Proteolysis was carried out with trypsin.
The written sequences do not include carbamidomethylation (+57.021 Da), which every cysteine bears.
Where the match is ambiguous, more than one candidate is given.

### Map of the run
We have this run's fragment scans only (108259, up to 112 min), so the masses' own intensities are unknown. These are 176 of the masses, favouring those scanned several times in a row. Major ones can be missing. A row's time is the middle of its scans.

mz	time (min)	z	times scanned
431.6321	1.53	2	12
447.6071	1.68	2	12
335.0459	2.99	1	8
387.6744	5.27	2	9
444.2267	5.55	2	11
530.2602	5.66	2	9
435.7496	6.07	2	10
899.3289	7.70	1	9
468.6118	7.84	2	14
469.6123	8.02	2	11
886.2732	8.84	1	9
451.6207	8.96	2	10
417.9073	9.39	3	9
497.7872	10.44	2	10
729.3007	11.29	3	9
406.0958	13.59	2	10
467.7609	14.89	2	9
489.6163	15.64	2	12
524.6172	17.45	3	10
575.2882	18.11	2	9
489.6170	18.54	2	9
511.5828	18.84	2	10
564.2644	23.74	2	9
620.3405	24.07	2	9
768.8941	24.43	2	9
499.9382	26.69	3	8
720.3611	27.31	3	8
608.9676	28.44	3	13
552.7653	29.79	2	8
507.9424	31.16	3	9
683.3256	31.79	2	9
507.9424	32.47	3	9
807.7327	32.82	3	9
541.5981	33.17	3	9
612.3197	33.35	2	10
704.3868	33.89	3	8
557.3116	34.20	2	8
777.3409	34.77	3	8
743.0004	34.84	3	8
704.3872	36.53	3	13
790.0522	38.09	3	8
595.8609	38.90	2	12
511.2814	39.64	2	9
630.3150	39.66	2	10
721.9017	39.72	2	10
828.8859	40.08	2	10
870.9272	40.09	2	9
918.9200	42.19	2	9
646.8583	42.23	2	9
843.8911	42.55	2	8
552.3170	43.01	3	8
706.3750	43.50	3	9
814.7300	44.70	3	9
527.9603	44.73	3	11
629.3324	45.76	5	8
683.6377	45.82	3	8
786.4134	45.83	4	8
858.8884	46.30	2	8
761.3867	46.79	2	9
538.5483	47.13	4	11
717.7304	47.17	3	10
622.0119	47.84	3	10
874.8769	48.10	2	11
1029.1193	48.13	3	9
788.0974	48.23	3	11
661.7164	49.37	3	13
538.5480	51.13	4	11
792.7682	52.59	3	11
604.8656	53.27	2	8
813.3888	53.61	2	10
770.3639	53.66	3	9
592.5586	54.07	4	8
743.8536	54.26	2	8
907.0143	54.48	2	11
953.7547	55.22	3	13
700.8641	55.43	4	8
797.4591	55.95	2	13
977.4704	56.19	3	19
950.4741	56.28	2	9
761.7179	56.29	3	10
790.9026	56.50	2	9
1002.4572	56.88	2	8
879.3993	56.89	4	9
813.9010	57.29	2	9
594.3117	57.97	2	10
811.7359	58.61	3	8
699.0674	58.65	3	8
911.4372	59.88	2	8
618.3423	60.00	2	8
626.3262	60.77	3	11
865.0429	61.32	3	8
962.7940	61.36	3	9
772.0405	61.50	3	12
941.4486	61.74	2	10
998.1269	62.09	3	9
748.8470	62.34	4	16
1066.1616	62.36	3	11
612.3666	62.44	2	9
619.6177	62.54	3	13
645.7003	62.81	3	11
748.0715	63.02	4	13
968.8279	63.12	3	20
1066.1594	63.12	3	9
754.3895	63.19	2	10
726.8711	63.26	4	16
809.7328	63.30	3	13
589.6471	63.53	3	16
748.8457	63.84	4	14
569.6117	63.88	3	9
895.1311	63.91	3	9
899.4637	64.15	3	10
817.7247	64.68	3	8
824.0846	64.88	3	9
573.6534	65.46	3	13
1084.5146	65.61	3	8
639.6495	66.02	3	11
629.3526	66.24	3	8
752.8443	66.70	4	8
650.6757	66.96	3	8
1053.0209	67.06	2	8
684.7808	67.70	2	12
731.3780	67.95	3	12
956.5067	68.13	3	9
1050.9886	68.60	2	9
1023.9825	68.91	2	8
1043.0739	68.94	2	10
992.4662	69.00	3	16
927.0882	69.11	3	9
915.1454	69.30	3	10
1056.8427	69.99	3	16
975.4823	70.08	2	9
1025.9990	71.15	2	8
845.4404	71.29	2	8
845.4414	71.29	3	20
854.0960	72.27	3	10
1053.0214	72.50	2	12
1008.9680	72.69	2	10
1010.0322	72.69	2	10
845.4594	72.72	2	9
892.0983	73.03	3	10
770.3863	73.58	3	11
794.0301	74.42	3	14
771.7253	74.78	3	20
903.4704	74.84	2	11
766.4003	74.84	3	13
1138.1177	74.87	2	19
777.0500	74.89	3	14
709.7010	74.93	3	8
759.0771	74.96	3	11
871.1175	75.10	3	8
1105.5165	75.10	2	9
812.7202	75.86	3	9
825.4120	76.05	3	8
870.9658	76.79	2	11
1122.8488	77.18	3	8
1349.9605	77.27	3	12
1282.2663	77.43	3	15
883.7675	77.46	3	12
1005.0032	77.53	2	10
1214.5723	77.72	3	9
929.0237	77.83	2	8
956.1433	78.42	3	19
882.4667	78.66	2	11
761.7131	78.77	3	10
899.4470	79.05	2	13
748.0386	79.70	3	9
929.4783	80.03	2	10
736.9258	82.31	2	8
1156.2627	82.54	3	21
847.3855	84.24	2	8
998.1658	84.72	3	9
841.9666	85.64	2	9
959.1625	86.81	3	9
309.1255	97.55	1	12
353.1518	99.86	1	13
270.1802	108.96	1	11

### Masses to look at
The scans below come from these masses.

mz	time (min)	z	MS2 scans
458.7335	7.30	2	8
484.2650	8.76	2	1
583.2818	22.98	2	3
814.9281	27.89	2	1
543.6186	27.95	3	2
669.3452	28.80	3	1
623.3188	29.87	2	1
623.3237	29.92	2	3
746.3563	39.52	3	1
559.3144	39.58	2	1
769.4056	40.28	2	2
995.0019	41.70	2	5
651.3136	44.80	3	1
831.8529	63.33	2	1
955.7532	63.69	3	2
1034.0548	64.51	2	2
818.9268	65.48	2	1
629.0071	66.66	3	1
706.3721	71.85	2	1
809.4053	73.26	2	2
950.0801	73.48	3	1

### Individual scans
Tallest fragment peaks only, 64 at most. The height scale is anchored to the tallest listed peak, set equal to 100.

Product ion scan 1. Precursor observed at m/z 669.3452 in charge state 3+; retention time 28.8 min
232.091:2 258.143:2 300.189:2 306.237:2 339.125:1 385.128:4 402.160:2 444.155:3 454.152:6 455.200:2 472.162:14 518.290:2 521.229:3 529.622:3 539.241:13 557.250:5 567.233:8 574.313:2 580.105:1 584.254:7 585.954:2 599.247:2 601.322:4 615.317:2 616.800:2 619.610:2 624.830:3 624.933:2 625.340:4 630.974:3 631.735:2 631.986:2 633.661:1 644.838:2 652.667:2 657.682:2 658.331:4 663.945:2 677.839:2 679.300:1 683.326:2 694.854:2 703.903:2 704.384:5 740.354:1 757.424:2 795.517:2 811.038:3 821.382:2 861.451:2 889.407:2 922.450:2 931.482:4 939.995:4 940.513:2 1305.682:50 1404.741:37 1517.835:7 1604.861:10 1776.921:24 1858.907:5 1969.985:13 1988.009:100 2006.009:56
Peak annotations: [(258.143, "y2-NH3"), (300.189, "internal-SIV"), (385.128, "b4-NH3"), (402.160, "b4"), (472.162, "b5-NH3"), (574.313, "y10++"), (584.254, "b6-H2O"), (601.322, "y6"), (624.830, "y11++"), (644.838, "y12-NH3++"), (683.326, "b7-H2O"), (694.854, "b13-NH3++"), (740.354, "b8-H2O"), (757.424, "y7"), (1305.682, "y12"), (1404.741, "y13"), (1517.835, "y14"), (1604.861, "y15"), (1776.921, "y17"), (2006.009, "precursor")]
Top hit: QTGDSIVGTNYIRPSAAQK
Certainty: 99%

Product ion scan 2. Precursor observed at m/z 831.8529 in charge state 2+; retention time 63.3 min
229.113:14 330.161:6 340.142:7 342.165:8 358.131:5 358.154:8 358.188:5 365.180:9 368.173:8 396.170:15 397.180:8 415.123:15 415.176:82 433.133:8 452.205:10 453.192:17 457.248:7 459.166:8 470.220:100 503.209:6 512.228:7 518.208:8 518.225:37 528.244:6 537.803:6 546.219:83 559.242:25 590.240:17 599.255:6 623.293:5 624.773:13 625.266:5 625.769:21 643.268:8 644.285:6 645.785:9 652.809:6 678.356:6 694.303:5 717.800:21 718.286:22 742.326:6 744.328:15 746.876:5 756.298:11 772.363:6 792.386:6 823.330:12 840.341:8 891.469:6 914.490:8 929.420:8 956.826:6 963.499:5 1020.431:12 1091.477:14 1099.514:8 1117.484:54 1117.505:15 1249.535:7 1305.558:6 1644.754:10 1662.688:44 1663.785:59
Peak annotations: [(229.113, "b2"), (330.161, "a3"), (340.142, "b3-H2O"), (358.154, "b3"), (365.180, "y3"), (397.180, "b4-H2O"), (415.176, "b4"), (518.225, "a5"), (528.244, "y4"), (546.219, "b5"), (559.242, "y9++"), (590.240, "internal-PEFTD"), (624.773, "y10++"), (625.266, "b6-H2O"), (643.268, "b6"), (644.285, "y11-H2O++"), (717.800, "y12++"), (744.328, "y6"), (823.330, "precursor-NH3++"), (1020.431, "b9"), (1117.484, "y9"), (1305.558, "y11"), (1662.688, "precursor")]
Top hit: DLEGMPEFTDYSMK
Certainty: 99%

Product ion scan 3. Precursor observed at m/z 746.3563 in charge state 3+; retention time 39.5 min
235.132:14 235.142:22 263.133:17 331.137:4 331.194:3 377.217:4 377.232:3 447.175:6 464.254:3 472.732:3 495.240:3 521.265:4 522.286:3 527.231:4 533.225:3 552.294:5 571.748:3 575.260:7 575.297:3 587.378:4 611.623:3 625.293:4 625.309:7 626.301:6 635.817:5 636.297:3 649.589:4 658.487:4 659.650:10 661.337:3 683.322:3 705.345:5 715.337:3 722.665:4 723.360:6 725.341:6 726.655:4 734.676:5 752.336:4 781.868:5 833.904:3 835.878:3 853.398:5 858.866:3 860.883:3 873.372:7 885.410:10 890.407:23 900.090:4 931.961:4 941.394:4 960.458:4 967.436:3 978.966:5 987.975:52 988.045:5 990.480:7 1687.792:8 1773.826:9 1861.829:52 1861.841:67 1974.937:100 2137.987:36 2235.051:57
Peak annotations: [(235.142, "a2"), (263.133, "b2"), (495.240, "y9++"), (575.260, "b10++"), (575.297, "y5"), (626.301, "y11++"), (723.360, "y13++"), (835.878, "y15-NH3++"), (873.372, "y8-NH3"), (890.407, "y8"), (978.966, "y18-H2O++"), (987.975, "y18++"), (1687.792, "y15"), (1861.841, "y17"), (1974.937, "y18"), (2137.987, "y19")]
Top hit: VYISSQNHGYVVDAEGLEEK
Certainty: 99%

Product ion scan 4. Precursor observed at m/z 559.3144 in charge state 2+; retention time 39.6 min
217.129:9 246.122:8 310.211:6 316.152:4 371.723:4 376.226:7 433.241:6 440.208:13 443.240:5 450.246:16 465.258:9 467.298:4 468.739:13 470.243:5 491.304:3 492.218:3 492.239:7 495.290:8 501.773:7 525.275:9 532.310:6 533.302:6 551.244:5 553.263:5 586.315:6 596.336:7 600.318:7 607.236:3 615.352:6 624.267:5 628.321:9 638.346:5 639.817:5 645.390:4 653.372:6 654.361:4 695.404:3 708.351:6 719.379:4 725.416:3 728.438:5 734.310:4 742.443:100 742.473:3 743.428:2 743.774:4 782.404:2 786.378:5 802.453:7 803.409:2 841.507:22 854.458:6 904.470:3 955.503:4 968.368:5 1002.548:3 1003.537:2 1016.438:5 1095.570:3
Peak annotations: [(246.122, "a2"), (310.211, "internal-VPI"), (371.723, "y7++"), (376.226, "y3"), (433.241, "y4"), (470.243, "b4"), (495.290, "internal-PIVGQ"), (532.310, "y5"), (596.336, "internal-PIVGQT"), (645.390, "y6"), (725.416, "y7-NH3"), (742.443, "y7"), (841.507, "y8")]
Top hit: ICVPIVGQTK picked at isotope +3
Certainty: 99%

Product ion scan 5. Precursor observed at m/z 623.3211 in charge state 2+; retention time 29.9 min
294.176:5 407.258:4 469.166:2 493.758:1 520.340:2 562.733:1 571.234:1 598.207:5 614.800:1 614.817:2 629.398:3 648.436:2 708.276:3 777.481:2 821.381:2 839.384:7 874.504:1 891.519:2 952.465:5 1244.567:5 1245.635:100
Peak annotations: [(294.176, "y2"), (407.258, "y3"), (469.166, "b5"), (520.340, "y4"), (598.207, "b6"), (614.817, "precursor-NH3++"), (648.436, "y5"), (708.276, "b7-H2O"), (777.481, "y6"), (821.381, "b8-H2O"), (839.384, "b8"), (874.504, "y7-NH3"), (891.519, "y7"), (952.465, "b9"), (1245.635, "precursor")]
Top hit: (pyro)-QGGENEKLIFK
Certainty: 99%

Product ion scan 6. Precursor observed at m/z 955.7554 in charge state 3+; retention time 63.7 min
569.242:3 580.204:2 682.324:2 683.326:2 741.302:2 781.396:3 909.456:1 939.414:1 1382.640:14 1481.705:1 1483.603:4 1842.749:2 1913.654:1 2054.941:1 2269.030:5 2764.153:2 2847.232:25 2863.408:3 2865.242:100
Peak annotations: [(569.242, "y4"), (580.204, "b5-NH3"), (682.324, "y5"), (781.396, "y6"), (909.456, "y8"), (1382.640, "y12"), (1481.705, "y13"), (1483.603, "b13"), (1842.749, "b16"), (2054.941, "y18"), (2269.030, "y20"), (2865.242, "precursor")]
Top hit: QSYSMVDDTHYGVPFDNGAVIACYR
Certainty: 90%

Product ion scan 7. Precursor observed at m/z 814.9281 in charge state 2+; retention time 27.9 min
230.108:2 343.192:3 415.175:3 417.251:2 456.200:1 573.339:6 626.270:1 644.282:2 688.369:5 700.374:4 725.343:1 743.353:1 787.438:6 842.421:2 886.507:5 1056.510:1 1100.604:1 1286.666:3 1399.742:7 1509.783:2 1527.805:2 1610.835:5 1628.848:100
Peak annotations: [(230.108, "b2"), (343.192, "b3"), (417.251, "y3"), (573.339, "y5"), (626.270, "b6-H2O"), (644.282, "b6"), (688.369, "y6"), (700.374, "y13++"), (725.343, "b7-H2O"), (743.353, "b7"), (787.438, "y7"), (842.421, "b8"), (886.507, "y8"), (1056.510, "b10"), (1100.604, "y10"), (1286.666, "y12"), (1399.742, "y13"), (1509.783, "y14-H2O"), (1527.805, "y14"), (1628.848, "precursor")]
Top hit: TQLGEDVVVDGVNKR
Certainty: 99%

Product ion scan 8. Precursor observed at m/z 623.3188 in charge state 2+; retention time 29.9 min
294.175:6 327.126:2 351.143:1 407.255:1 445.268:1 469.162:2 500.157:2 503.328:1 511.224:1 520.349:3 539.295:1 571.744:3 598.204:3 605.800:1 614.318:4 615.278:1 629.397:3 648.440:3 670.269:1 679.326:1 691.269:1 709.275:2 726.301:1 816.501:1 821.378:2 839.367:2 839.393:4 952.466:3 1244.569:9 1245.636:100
The same precursor as scan 5 and at about the same time. Shared peaks include that scan's b5, b6, b8, b9, y2, y3, y4 and y5.
Peak annotations: [(294.175, "y2"), (407.255, "y3"), (469.162, "b5"), (503.328, "y4-NH3"), (520.349, "y4"), (539.295, "y9++"), (598.204, "b6"), (614.318, "precursor-H2O++"), (648.440, "y5"), (709.275, "b7-NH3"), (726.301, "b7"), (821.378, "b8-H2O"), (839.393, "b8"), (952.466, "b9"), (1245.636, "precursor")]
Top hit: (pyro)-QGGENEKLIFK
Certainty: 99%

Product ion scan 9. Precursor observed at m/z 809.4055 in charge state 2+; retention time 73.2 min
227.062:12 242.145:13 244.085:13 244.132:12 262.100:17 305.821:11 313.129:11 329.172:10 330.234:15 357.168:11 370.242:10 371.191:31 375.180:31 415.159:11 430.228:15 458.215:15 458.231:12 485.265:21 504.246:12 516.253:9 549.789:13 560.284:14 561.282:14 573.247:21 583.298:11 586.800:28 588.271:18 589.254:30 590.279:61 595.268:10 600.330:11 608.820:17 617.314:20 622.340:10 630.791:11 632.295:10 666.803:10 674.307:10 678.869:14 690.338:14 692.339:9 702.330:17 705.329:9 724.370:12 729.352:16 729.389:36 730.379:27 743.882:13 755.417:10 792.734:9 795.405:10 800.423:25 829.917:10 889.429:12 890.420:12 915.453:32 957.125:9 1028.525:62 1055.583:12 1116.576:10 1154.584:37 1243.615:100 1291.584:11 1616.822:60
Peak annotations: [(242.145, "b3"), (262.100, "y2"), (357.168, "y3-H2O"), (370.242, "b4"), (371.191, "internal-GALE"), (375.180, "y3"), (458.231, "b9++"), (485.265, "b5"), (549.789, "b11-NH3++"), (573.247, "y6-NH3"), (586.800, "b12++"), (590.279, "y6"), (678.869, "b14++"), (729.352, "y14-H2O++"), (729.389, "b7"), (800.423, "b8"), (889.429, "y9"), (915.453, "b9"), (1028.525, "b10"), (1154.584, "b12-H2O"), (1243.615, "b13")]
Top hit: AAVKDMIADISGALEN
Certainty: 99%

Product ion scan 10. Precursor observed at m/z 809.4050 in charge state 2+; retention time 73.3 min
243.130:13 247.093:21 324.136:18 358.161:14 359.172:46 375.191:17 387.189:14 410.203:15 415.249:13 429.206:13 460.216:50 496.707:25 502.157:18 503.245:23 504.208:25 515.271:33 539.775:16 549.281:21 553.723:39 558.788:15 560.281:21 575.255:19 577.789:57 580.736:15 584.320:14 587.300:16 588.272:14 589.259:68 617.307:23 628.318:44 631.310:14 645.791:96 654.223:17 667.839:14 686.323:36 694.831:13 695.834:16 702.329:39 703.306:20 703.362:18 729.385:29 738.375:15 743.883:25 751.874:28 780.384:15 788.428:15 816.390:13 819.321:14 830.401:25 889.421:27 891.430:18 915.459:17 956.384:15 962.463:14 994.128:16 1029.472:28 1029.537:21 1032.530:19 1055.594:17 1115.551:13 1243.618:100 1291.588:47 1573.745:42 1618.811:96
Peak annotations: [(358.161, "y3-NH3"), (375.191, "y3"), (387.189, "internal-ADIS"), (429.206, "y4-NH3"), (503.245, "y5"), (549.281, "b11-H2O++"), (577.789, "b12-H2O++"), (686.323, "y7-NH3"), (703.362, "y7"), (729.385, "b7"), (738.375, "y14++"), (889.421, "y9"), (915.459, "b9"), (1115.551, "y11-H2O"), (1243.618, "b13")]
Top hit: AAVKDMIADISGALEN
Certainty: 45%

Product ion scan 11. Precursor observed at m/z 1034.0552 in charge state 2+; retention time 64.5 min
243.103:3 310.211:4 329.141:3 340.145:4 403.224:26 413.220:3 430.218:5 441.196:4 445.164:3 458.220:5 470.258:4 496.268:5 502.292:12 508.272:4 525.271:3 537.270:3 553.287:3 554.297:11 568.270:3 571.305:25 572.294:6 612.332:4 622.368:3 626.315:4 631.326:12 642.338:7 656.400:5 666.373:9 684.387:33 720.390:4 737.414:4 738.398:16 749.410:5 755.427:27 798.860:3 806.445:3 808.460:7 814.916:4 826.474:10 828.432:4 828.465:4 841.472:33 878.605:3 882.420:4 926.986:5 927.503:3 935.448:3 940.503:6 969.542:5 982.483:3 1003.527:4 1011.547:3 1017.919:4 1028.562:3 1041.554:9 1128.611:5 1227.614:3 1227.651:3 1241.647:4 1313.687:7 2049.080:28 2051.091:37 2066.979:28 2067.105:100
Peak annotations: [(403.224, "y3"), (441.196, "b4-NH3"), (458.220, "b4"), (470.258, "internal-LNEL"), (502.292, "y4"), (553.287, "b5-H2O"), (571.305, "b5"), (612.332, "y11-H2O++"), (631.326, "y5"), (666.373, "b6-H2O"), (684.387, "b6"), (737.414, "b7-H2O"), (738.398, "b7-NH3"), (755.427, "b7"), (808.460, "b8-H2O"), (826.474, "b8"), (841.472, "y7"), (926.986, "y17++"), (940.503, "b9"), (969.542, "y8"), (1041.554, "b10"), (1241.647, "y11"), (2067.105, "precursor")]
Top hit: TLNELLAANTGQPIEVVER
Certainty: 99%

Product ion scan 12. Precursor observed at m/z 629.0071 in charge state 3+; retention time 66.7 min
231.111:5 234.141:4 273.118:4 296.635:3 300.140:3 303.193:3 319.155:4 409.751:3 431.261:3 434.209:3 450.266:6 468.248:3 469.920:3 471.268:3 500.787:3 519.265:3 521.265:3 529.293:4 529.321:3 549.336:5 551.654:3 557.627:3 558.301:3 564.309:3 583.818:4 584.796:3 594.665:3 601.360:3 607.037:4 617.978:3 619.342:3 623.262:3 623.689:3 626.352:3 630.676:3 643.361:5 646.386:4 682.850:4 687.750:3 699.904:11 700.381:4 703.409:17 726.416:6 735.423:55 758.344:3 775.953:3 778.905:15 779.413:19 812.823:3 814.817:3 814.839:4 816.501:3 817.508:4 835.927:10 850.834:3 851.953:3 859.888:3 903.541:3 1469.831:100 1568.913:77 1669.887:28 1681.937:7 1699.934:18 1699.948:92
Peak annotations: [(431.261, "y4"), (583.818, "y11++"), (601.360, "y6"), (619.342, "y12++"), (778.905, "y15++"), (779.413, "y15++ isotope"), (1669.887, "y16")]
Top hit: TLIGFDAHIDTVGIGNIK picked at isotope +1
Certainty: 60%

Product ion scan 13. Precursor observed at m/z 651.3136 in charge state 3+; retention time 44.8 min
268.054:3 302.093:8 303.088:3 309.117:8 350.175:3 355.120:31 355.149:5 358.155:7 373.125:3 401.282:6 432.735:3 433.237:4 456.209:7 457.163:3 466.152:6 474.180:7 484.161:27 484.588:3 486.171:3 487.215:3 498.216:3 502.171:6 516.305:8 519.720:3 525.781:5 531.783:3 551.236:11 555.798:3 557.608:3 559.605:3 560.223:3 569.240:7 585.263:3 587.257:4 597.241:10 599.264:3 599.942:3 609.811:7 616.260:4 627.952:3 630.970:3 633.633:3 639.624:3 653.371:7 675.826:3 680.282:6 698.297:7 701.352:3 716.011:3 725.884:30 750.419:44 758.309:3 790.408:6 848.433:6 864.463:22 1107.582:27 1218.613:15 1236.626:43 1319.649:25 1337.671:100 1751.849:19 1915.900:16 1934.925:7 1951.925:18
Peak annotations: [(355.120, "b4-H2O"), (358.155, "internal-DEL"), (401.282, "y3"), (432.735, "y7++"), (474.180, "a5"), (484.161, "b5-H2O"), (502.171, "b5"), (516.305, "y4"), (525.781, "y9++"), (597.241, "b6-H2O"), (609.811, "y11-H2O++"), (653.371, "y5"), (698.297, "b7-H2O"), (725.884, "y13++"), (750.419, "y6"), (790.408, "y14++"), (864.463, "y7"), (1107.582, "y10"), (1218.613, "y11-H2O"), (1236.626, "y11"), (1319.649, "y12-H2O"), (1337.671, "y12"), (1751.849, "y16"), (1951.925, "precursor")]
Top hit: EAGDELTEGSVNPHDILR
Certainty: 99%

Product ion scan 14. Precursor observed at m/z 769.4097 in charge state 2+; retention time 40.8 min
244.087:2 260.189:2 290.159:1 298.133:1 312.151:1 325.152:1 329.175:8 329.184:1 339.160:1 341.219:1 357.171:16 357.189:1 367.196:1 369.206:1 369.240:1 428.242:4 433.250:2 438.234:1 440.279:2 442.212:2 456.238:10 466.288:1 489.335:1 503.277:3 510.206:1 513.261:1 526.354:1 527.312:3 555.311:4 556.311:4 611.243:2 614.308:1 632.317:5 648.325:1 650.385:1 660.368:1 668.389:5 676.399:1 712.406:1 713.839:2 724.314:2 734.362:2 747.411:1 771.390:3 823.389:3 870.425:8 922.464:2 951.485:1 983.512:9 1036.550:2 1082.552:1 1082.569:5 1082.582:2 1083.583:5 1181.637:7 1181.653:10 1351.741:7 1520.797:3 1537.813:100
Peak annotations: [(244.087, "b3"), (260.189, "y2"), (339.160, "b4-H2O"), (357.171, "b4"), (428.242, "y4-H2O"), (438.234, "b5-H2O"), (456.238, "b5"), (503.277, "y5"), (527.312, "a6"), (555.311, "b6"), (614.308, "y6-H2O"), (632.317, "y6"), (650.385, "b7-H2O"), (668.389, "b7"), (870.425, "y8"), (983.512, "y9"), (1082.582, "y10"), (1181.653, "y11"), (1351.741, "y13"), (1537.813, "precursor")]
Top hit: DAGIVVITHEGADLK
Certainty: 99%

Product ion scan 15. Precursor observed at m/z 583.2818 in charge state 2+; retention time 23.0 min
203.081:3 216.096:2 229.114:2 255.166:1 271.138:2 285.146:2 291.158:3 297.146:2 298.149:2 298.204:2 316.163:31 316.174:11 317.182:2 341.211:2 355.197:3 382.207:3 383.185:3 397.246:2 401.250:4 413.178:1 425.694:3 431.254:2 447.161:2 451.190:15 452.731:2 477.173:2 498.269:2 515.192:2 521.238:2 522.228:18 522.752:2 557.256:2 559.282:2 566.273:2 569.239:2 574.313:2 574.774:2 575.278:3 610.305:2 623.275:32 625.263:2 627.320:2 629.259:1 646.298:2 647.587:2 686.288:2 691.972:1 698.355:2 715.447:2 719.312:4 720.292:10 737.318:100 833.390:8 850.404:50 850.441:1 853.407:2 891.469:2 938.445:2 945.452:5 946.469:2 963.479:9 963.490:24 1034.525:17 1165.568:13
Peak annotations: [(203.081, "b2"), (216.096, "internal-NT"), (291.158, "y3"), (316.174, "b3"), (447.161, "internal-NTAC"), (451.190, "y4"), (522.228, "y5"), (574.774, "precursor-NH3++"), (575.278, "precursor-NH3++ isotope"), (623.275, "y6"), (627.320, "b6-NH3"), (698.355, "b7-NH3"), (719.312, "y7-H2O"), (720.292, "y7-NH3"), (737.318, "y7"), (833.390, "y8-NH3"), (850.404, "y8"), (946.469, "y9-NH3"), (963.490, "y9"), (1034.525, "y10")]
Top hit: MALLNTACSGK
Certainty: 99%

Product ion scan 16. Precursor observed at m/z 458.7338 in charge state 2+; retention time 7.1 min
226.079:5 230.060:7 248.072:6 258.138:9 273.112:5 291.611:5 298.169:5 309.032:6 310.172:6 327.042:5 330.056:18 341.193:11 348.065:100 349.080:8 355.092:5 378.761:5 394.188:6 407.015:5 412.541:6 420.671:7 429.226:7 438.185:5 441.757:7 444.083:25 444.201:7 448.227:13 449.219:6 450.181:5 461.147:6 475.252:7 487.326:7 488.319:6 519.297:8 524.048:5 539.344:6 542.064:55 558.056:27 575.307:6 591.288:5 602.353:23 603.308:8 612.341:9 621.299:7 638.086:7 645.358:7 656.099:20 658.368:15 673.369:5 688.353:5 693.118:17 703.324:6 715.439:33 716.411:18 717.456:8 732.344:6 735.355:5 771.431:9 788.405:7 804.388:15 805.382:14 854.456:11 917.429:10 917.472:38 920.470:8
Peak annotations: no ion series assigned
Top hit: no peptide assigned

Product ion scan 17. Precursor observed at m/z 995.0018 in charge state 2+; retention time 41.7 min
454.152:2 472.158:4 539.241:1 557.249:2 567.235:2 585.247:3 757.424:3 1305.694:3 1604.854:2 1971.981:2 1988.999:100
Against scan 1, the neutral mass is about 17.02 Da lighter. Shared peaks include that scan's y7, y12 and y15.
Peak annotations: [(454.152, "b5-H2O"), (472.158, "b5"), (557.249, "a6"), (567.235, "b6-H2O"), (585.247, "b6"), (757.424, "y7"), (1305.694, "y12"), (1604.854, "y15")]
Top hit: (pyro)-QTGDSIVGTNYIRPSAAQK
Certainty: 90%

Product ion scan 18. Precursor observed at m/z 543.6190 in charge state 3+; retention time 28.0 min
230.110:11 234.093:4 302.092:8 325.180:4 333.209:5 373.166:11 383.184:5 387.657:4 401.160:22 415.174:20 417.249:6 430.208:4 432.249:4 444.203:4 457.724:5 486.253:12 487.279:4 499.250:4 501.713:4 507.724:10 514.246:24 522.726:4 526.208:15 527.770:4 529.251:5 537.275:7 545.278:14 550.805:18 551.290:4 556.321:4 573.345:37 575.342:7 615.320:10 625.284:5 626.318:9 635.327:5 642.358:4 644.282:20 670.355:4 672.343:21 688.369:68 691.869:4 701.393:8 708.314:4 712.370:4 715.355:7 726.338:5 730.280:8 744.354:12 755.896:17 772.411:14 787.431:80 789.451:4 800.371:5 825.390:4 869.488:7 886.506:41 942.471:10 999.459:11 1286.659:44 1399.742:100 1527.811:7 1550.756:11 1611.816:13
The same neutral mass as scan 7, at another charge and at about the same time. Recurring here: scan 7's y3, y5, y6, y7, y8, y12, y13 and y14.
Peak annotations: [(230.110, "b2"), (325.180, "b3-H2O"), (383.184, "b4-NH3"), (401.160, "internal-GEDV"), (417.249, "y3"), (529.251, "b5"), (550.805, "y10++"), (556.321, "y5-NH3"), (573.345, "y5"), (615.320, "y11++"), (635.327, "y12-NH3++"), (644.282, "b6"), (670.355, "y6-H2O"), (688.369, "y6"), (691.869, "y13-NH3++"), (726.338, "b7-NH3"), (755.896, "y14-NH3++"), (787.431, "y7"), (825.390, "b8-NH3"), (869.488, "y8-NH3"), (886.506, "y8"), (1286.659, "y12"), (1399.742, "y13"), (1527.811, "y14")]
Top hit: TQLGEDVVVDGVNKR
Certainty: 99%

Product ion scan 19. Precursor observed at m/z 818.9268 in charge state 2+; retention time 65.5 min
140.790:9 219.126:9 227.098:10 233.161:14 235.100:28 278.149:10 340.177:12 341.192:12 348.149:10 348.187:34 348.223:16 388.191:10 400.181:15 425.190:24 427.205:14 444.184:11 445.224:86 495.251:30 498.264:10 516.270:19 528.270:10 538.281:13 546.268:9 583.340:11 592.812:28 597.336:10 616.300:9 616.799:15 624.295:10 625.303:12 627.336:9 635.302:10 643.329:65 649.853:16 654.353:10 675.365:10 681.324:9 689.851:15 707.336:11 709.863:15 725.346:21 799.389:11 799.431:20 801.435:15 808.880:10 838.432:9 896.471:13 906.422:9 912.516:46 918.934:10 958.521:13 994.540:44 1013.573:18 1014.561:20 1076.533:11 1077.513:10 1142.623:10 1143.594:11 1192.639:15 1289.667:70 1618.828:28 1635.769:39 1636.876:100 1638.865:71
Peak annotations: [(348.187, "b3"), (445.224, "y4"), (495.251, "b4"), (528.270, "y5-H2O"), (538.281, "internal-PTPEL"), (546.268, "y5"), (624.295, "b5"), (643.329, "y6"), (707.336, "b6-H2O"), (709.863, "b12++"), (725.346, "b6"), (799.431, "y7"), (838.432, "b7"), (912.516, "y8"), (994.540, "b8"), (1013.573, "y9"), (1142.623, "y10"), (1192.639, "b10"), (1289.667, "b11")]
Top hit: AYIFETLRPTPELS
Certainty: 99%

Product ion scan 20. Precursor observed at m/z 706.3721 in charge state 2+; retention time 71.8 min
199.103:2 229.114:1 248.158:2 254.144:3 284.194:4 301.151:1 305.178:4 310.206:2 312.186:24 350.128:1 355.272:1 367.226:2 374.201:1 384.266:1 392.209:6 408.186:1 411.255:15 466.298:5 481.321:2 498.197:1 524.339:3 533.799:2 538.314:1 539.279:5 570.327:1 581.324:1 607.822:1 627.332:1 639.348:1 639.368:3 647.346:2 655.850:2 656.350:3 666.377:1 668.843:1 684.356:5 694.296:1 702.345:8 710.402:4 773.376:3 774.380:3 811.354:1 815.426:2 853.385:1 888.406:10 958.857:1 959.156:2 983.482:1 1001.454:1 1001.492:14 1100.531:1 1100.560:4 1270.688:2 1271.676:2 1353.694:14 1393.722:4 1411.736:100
Peak annotations: [(248.158, "y2"), (254.144, "b3-H2O"), (305.178, "y3"), (367.226, "b4-H2O"), (374.201, "y4-H2O"), (392.209, "y4"), (539.279, "y5"), (627.332, "y11++"), (647.346, "y12-NH3++"), (655.850, "y12++"), (656.350, "y12++ isotope"), (702.345, "y6"), (710.402, "b7"), (1411.736, "precursor")]
Top hit: TGLIIDPYFSGTK
Certainty: 90%

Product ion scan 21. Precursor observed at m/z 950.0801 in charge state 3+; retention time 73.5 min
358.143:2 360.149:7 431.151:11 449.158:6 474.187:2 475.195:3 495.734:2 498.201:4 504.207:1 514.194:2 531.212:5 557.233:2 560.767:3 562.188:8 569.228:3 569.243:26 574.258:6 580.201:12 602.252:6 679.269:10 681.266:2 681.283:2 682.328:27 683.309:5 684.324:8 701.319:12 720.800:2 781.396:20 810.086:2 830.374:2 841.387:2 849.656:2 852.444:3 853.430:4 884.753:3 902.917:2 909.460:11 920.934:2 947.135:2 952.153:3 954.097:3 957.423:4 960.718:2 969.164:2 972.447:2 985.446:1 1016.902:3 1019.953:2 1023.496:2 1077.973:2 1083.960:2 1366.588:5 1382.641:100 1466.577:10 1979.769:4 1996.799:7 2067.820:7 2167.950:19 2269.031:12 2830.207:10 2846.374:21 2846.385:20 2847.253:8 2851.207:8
Against scan 6, this peptide measures about 17.03 Da lighter. Shared peaks include that scan's y4, y5, y6, y8, y12 and y20. Moved by the same mass: scan 6's b13 to 1466.577.
Peak annotations: [(431.151, "b4-H2O"), (449.158, "b4"), (531.212, "internal-PFDNG"), (562.188, "b5-H2O"), (569.243, "y4"), (580.201, "b5"), (602.252, "internal-PFDNGA"), (679.269, "b6"), (682.328, "y5"), (683.309, "y12-NH3++"), (781.396, "y6"), (909.460, "y8"), (1023.496, "y9"), (1382.641, "y12"), (1466.577, "b13"), (1979.769, "b18-NH3"), (1996.799, "b18"), (2067.820, "b19"), (2269.031, "y20")]
Top hit: (pyro)-QSYSMVDDTHYGVPFDNGAVIACYR
Certainty: 90%

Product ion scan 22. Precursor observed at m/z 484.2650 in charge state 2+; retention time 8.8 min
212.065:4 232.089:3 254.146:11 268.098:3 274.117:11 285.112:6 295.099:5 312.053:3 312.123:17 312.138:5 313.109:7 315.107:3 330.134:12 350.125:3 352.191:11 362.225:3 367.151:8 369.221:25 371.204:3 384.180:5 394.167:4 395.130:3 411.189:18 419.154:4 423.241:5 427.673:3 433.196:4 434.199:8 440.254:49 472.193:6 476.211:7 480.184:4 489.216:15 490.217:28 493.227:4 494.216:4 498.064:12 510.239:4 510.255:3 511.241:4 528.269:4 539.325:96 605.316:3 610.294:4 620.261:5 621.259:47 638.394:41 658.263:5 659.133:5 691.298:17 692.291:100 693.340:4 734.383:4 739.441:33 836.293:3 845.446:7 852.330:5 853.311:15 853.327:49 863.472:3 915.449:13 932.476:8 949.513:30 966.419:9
Peak annotations: [(212.065, "b2-NH3"), (312.123, "b3-H2O"), (313.109, "b3-NH3"), (330.134, "b3"), (352.191, "y3-NH3"), (369.221, "y3"), (411.189, "b4-H2O"), (440.254, "y4"), (510.255, "b5-H2O"), (511.241, "b5-NH3"), (528.269, "b5"), (539.325, "y5"), (638.394, "y6"), (739.441, "y7")]
Top hit: NNTVVAPPR
Certainty: 99%

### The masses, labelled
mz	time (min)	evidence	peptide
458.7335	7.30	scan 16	unknown
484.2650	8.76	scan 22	NNTVVAPPR
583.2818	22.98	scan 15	MALLNTACSGK
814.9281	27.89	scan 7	TQLGEDVVVDGVNKR
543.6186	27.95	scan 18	TQLGEDVVVDGVNKR
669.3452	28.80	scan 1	QTGDSIVGTNYIRPSAAQK
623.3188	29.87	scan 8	(pyro)-QGGENEKLIFK
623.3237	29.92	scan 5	(pyro)-QGGENEKLIFK
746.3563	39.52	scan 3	VYISSQNHGYVVDAEGLEEK
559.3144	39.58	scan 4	ICVPIVGQTK picked at isotope +3
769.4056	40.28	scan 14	DAGIVVITHEGADLK
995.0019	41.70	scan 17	(pyro)-QTGDSIVGTNYIRPSAAQK
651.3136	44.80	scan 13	EAGDELTEGSVNPHDILR
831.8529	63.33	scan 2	DLEGMPEFTDYSMK
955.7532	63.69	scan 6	QSYSMVDDTHYGVPFDNGAVIACYR
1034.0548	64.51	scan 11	TLNELLAANTGQPIEVVER
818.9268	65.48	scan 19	AYIFETLRPTPELS
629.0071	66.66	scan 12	TLIGFDAHIDTVGIGNIK picked at isotope +1 (uncertain)
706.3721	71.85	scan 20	TGLIIDPYFSGTK
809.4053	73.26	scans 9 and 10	AAVKDMIADISGALEN
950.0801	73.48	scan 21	(pyro)-QSYSMVDDTHYGVPFDNGAVIACYR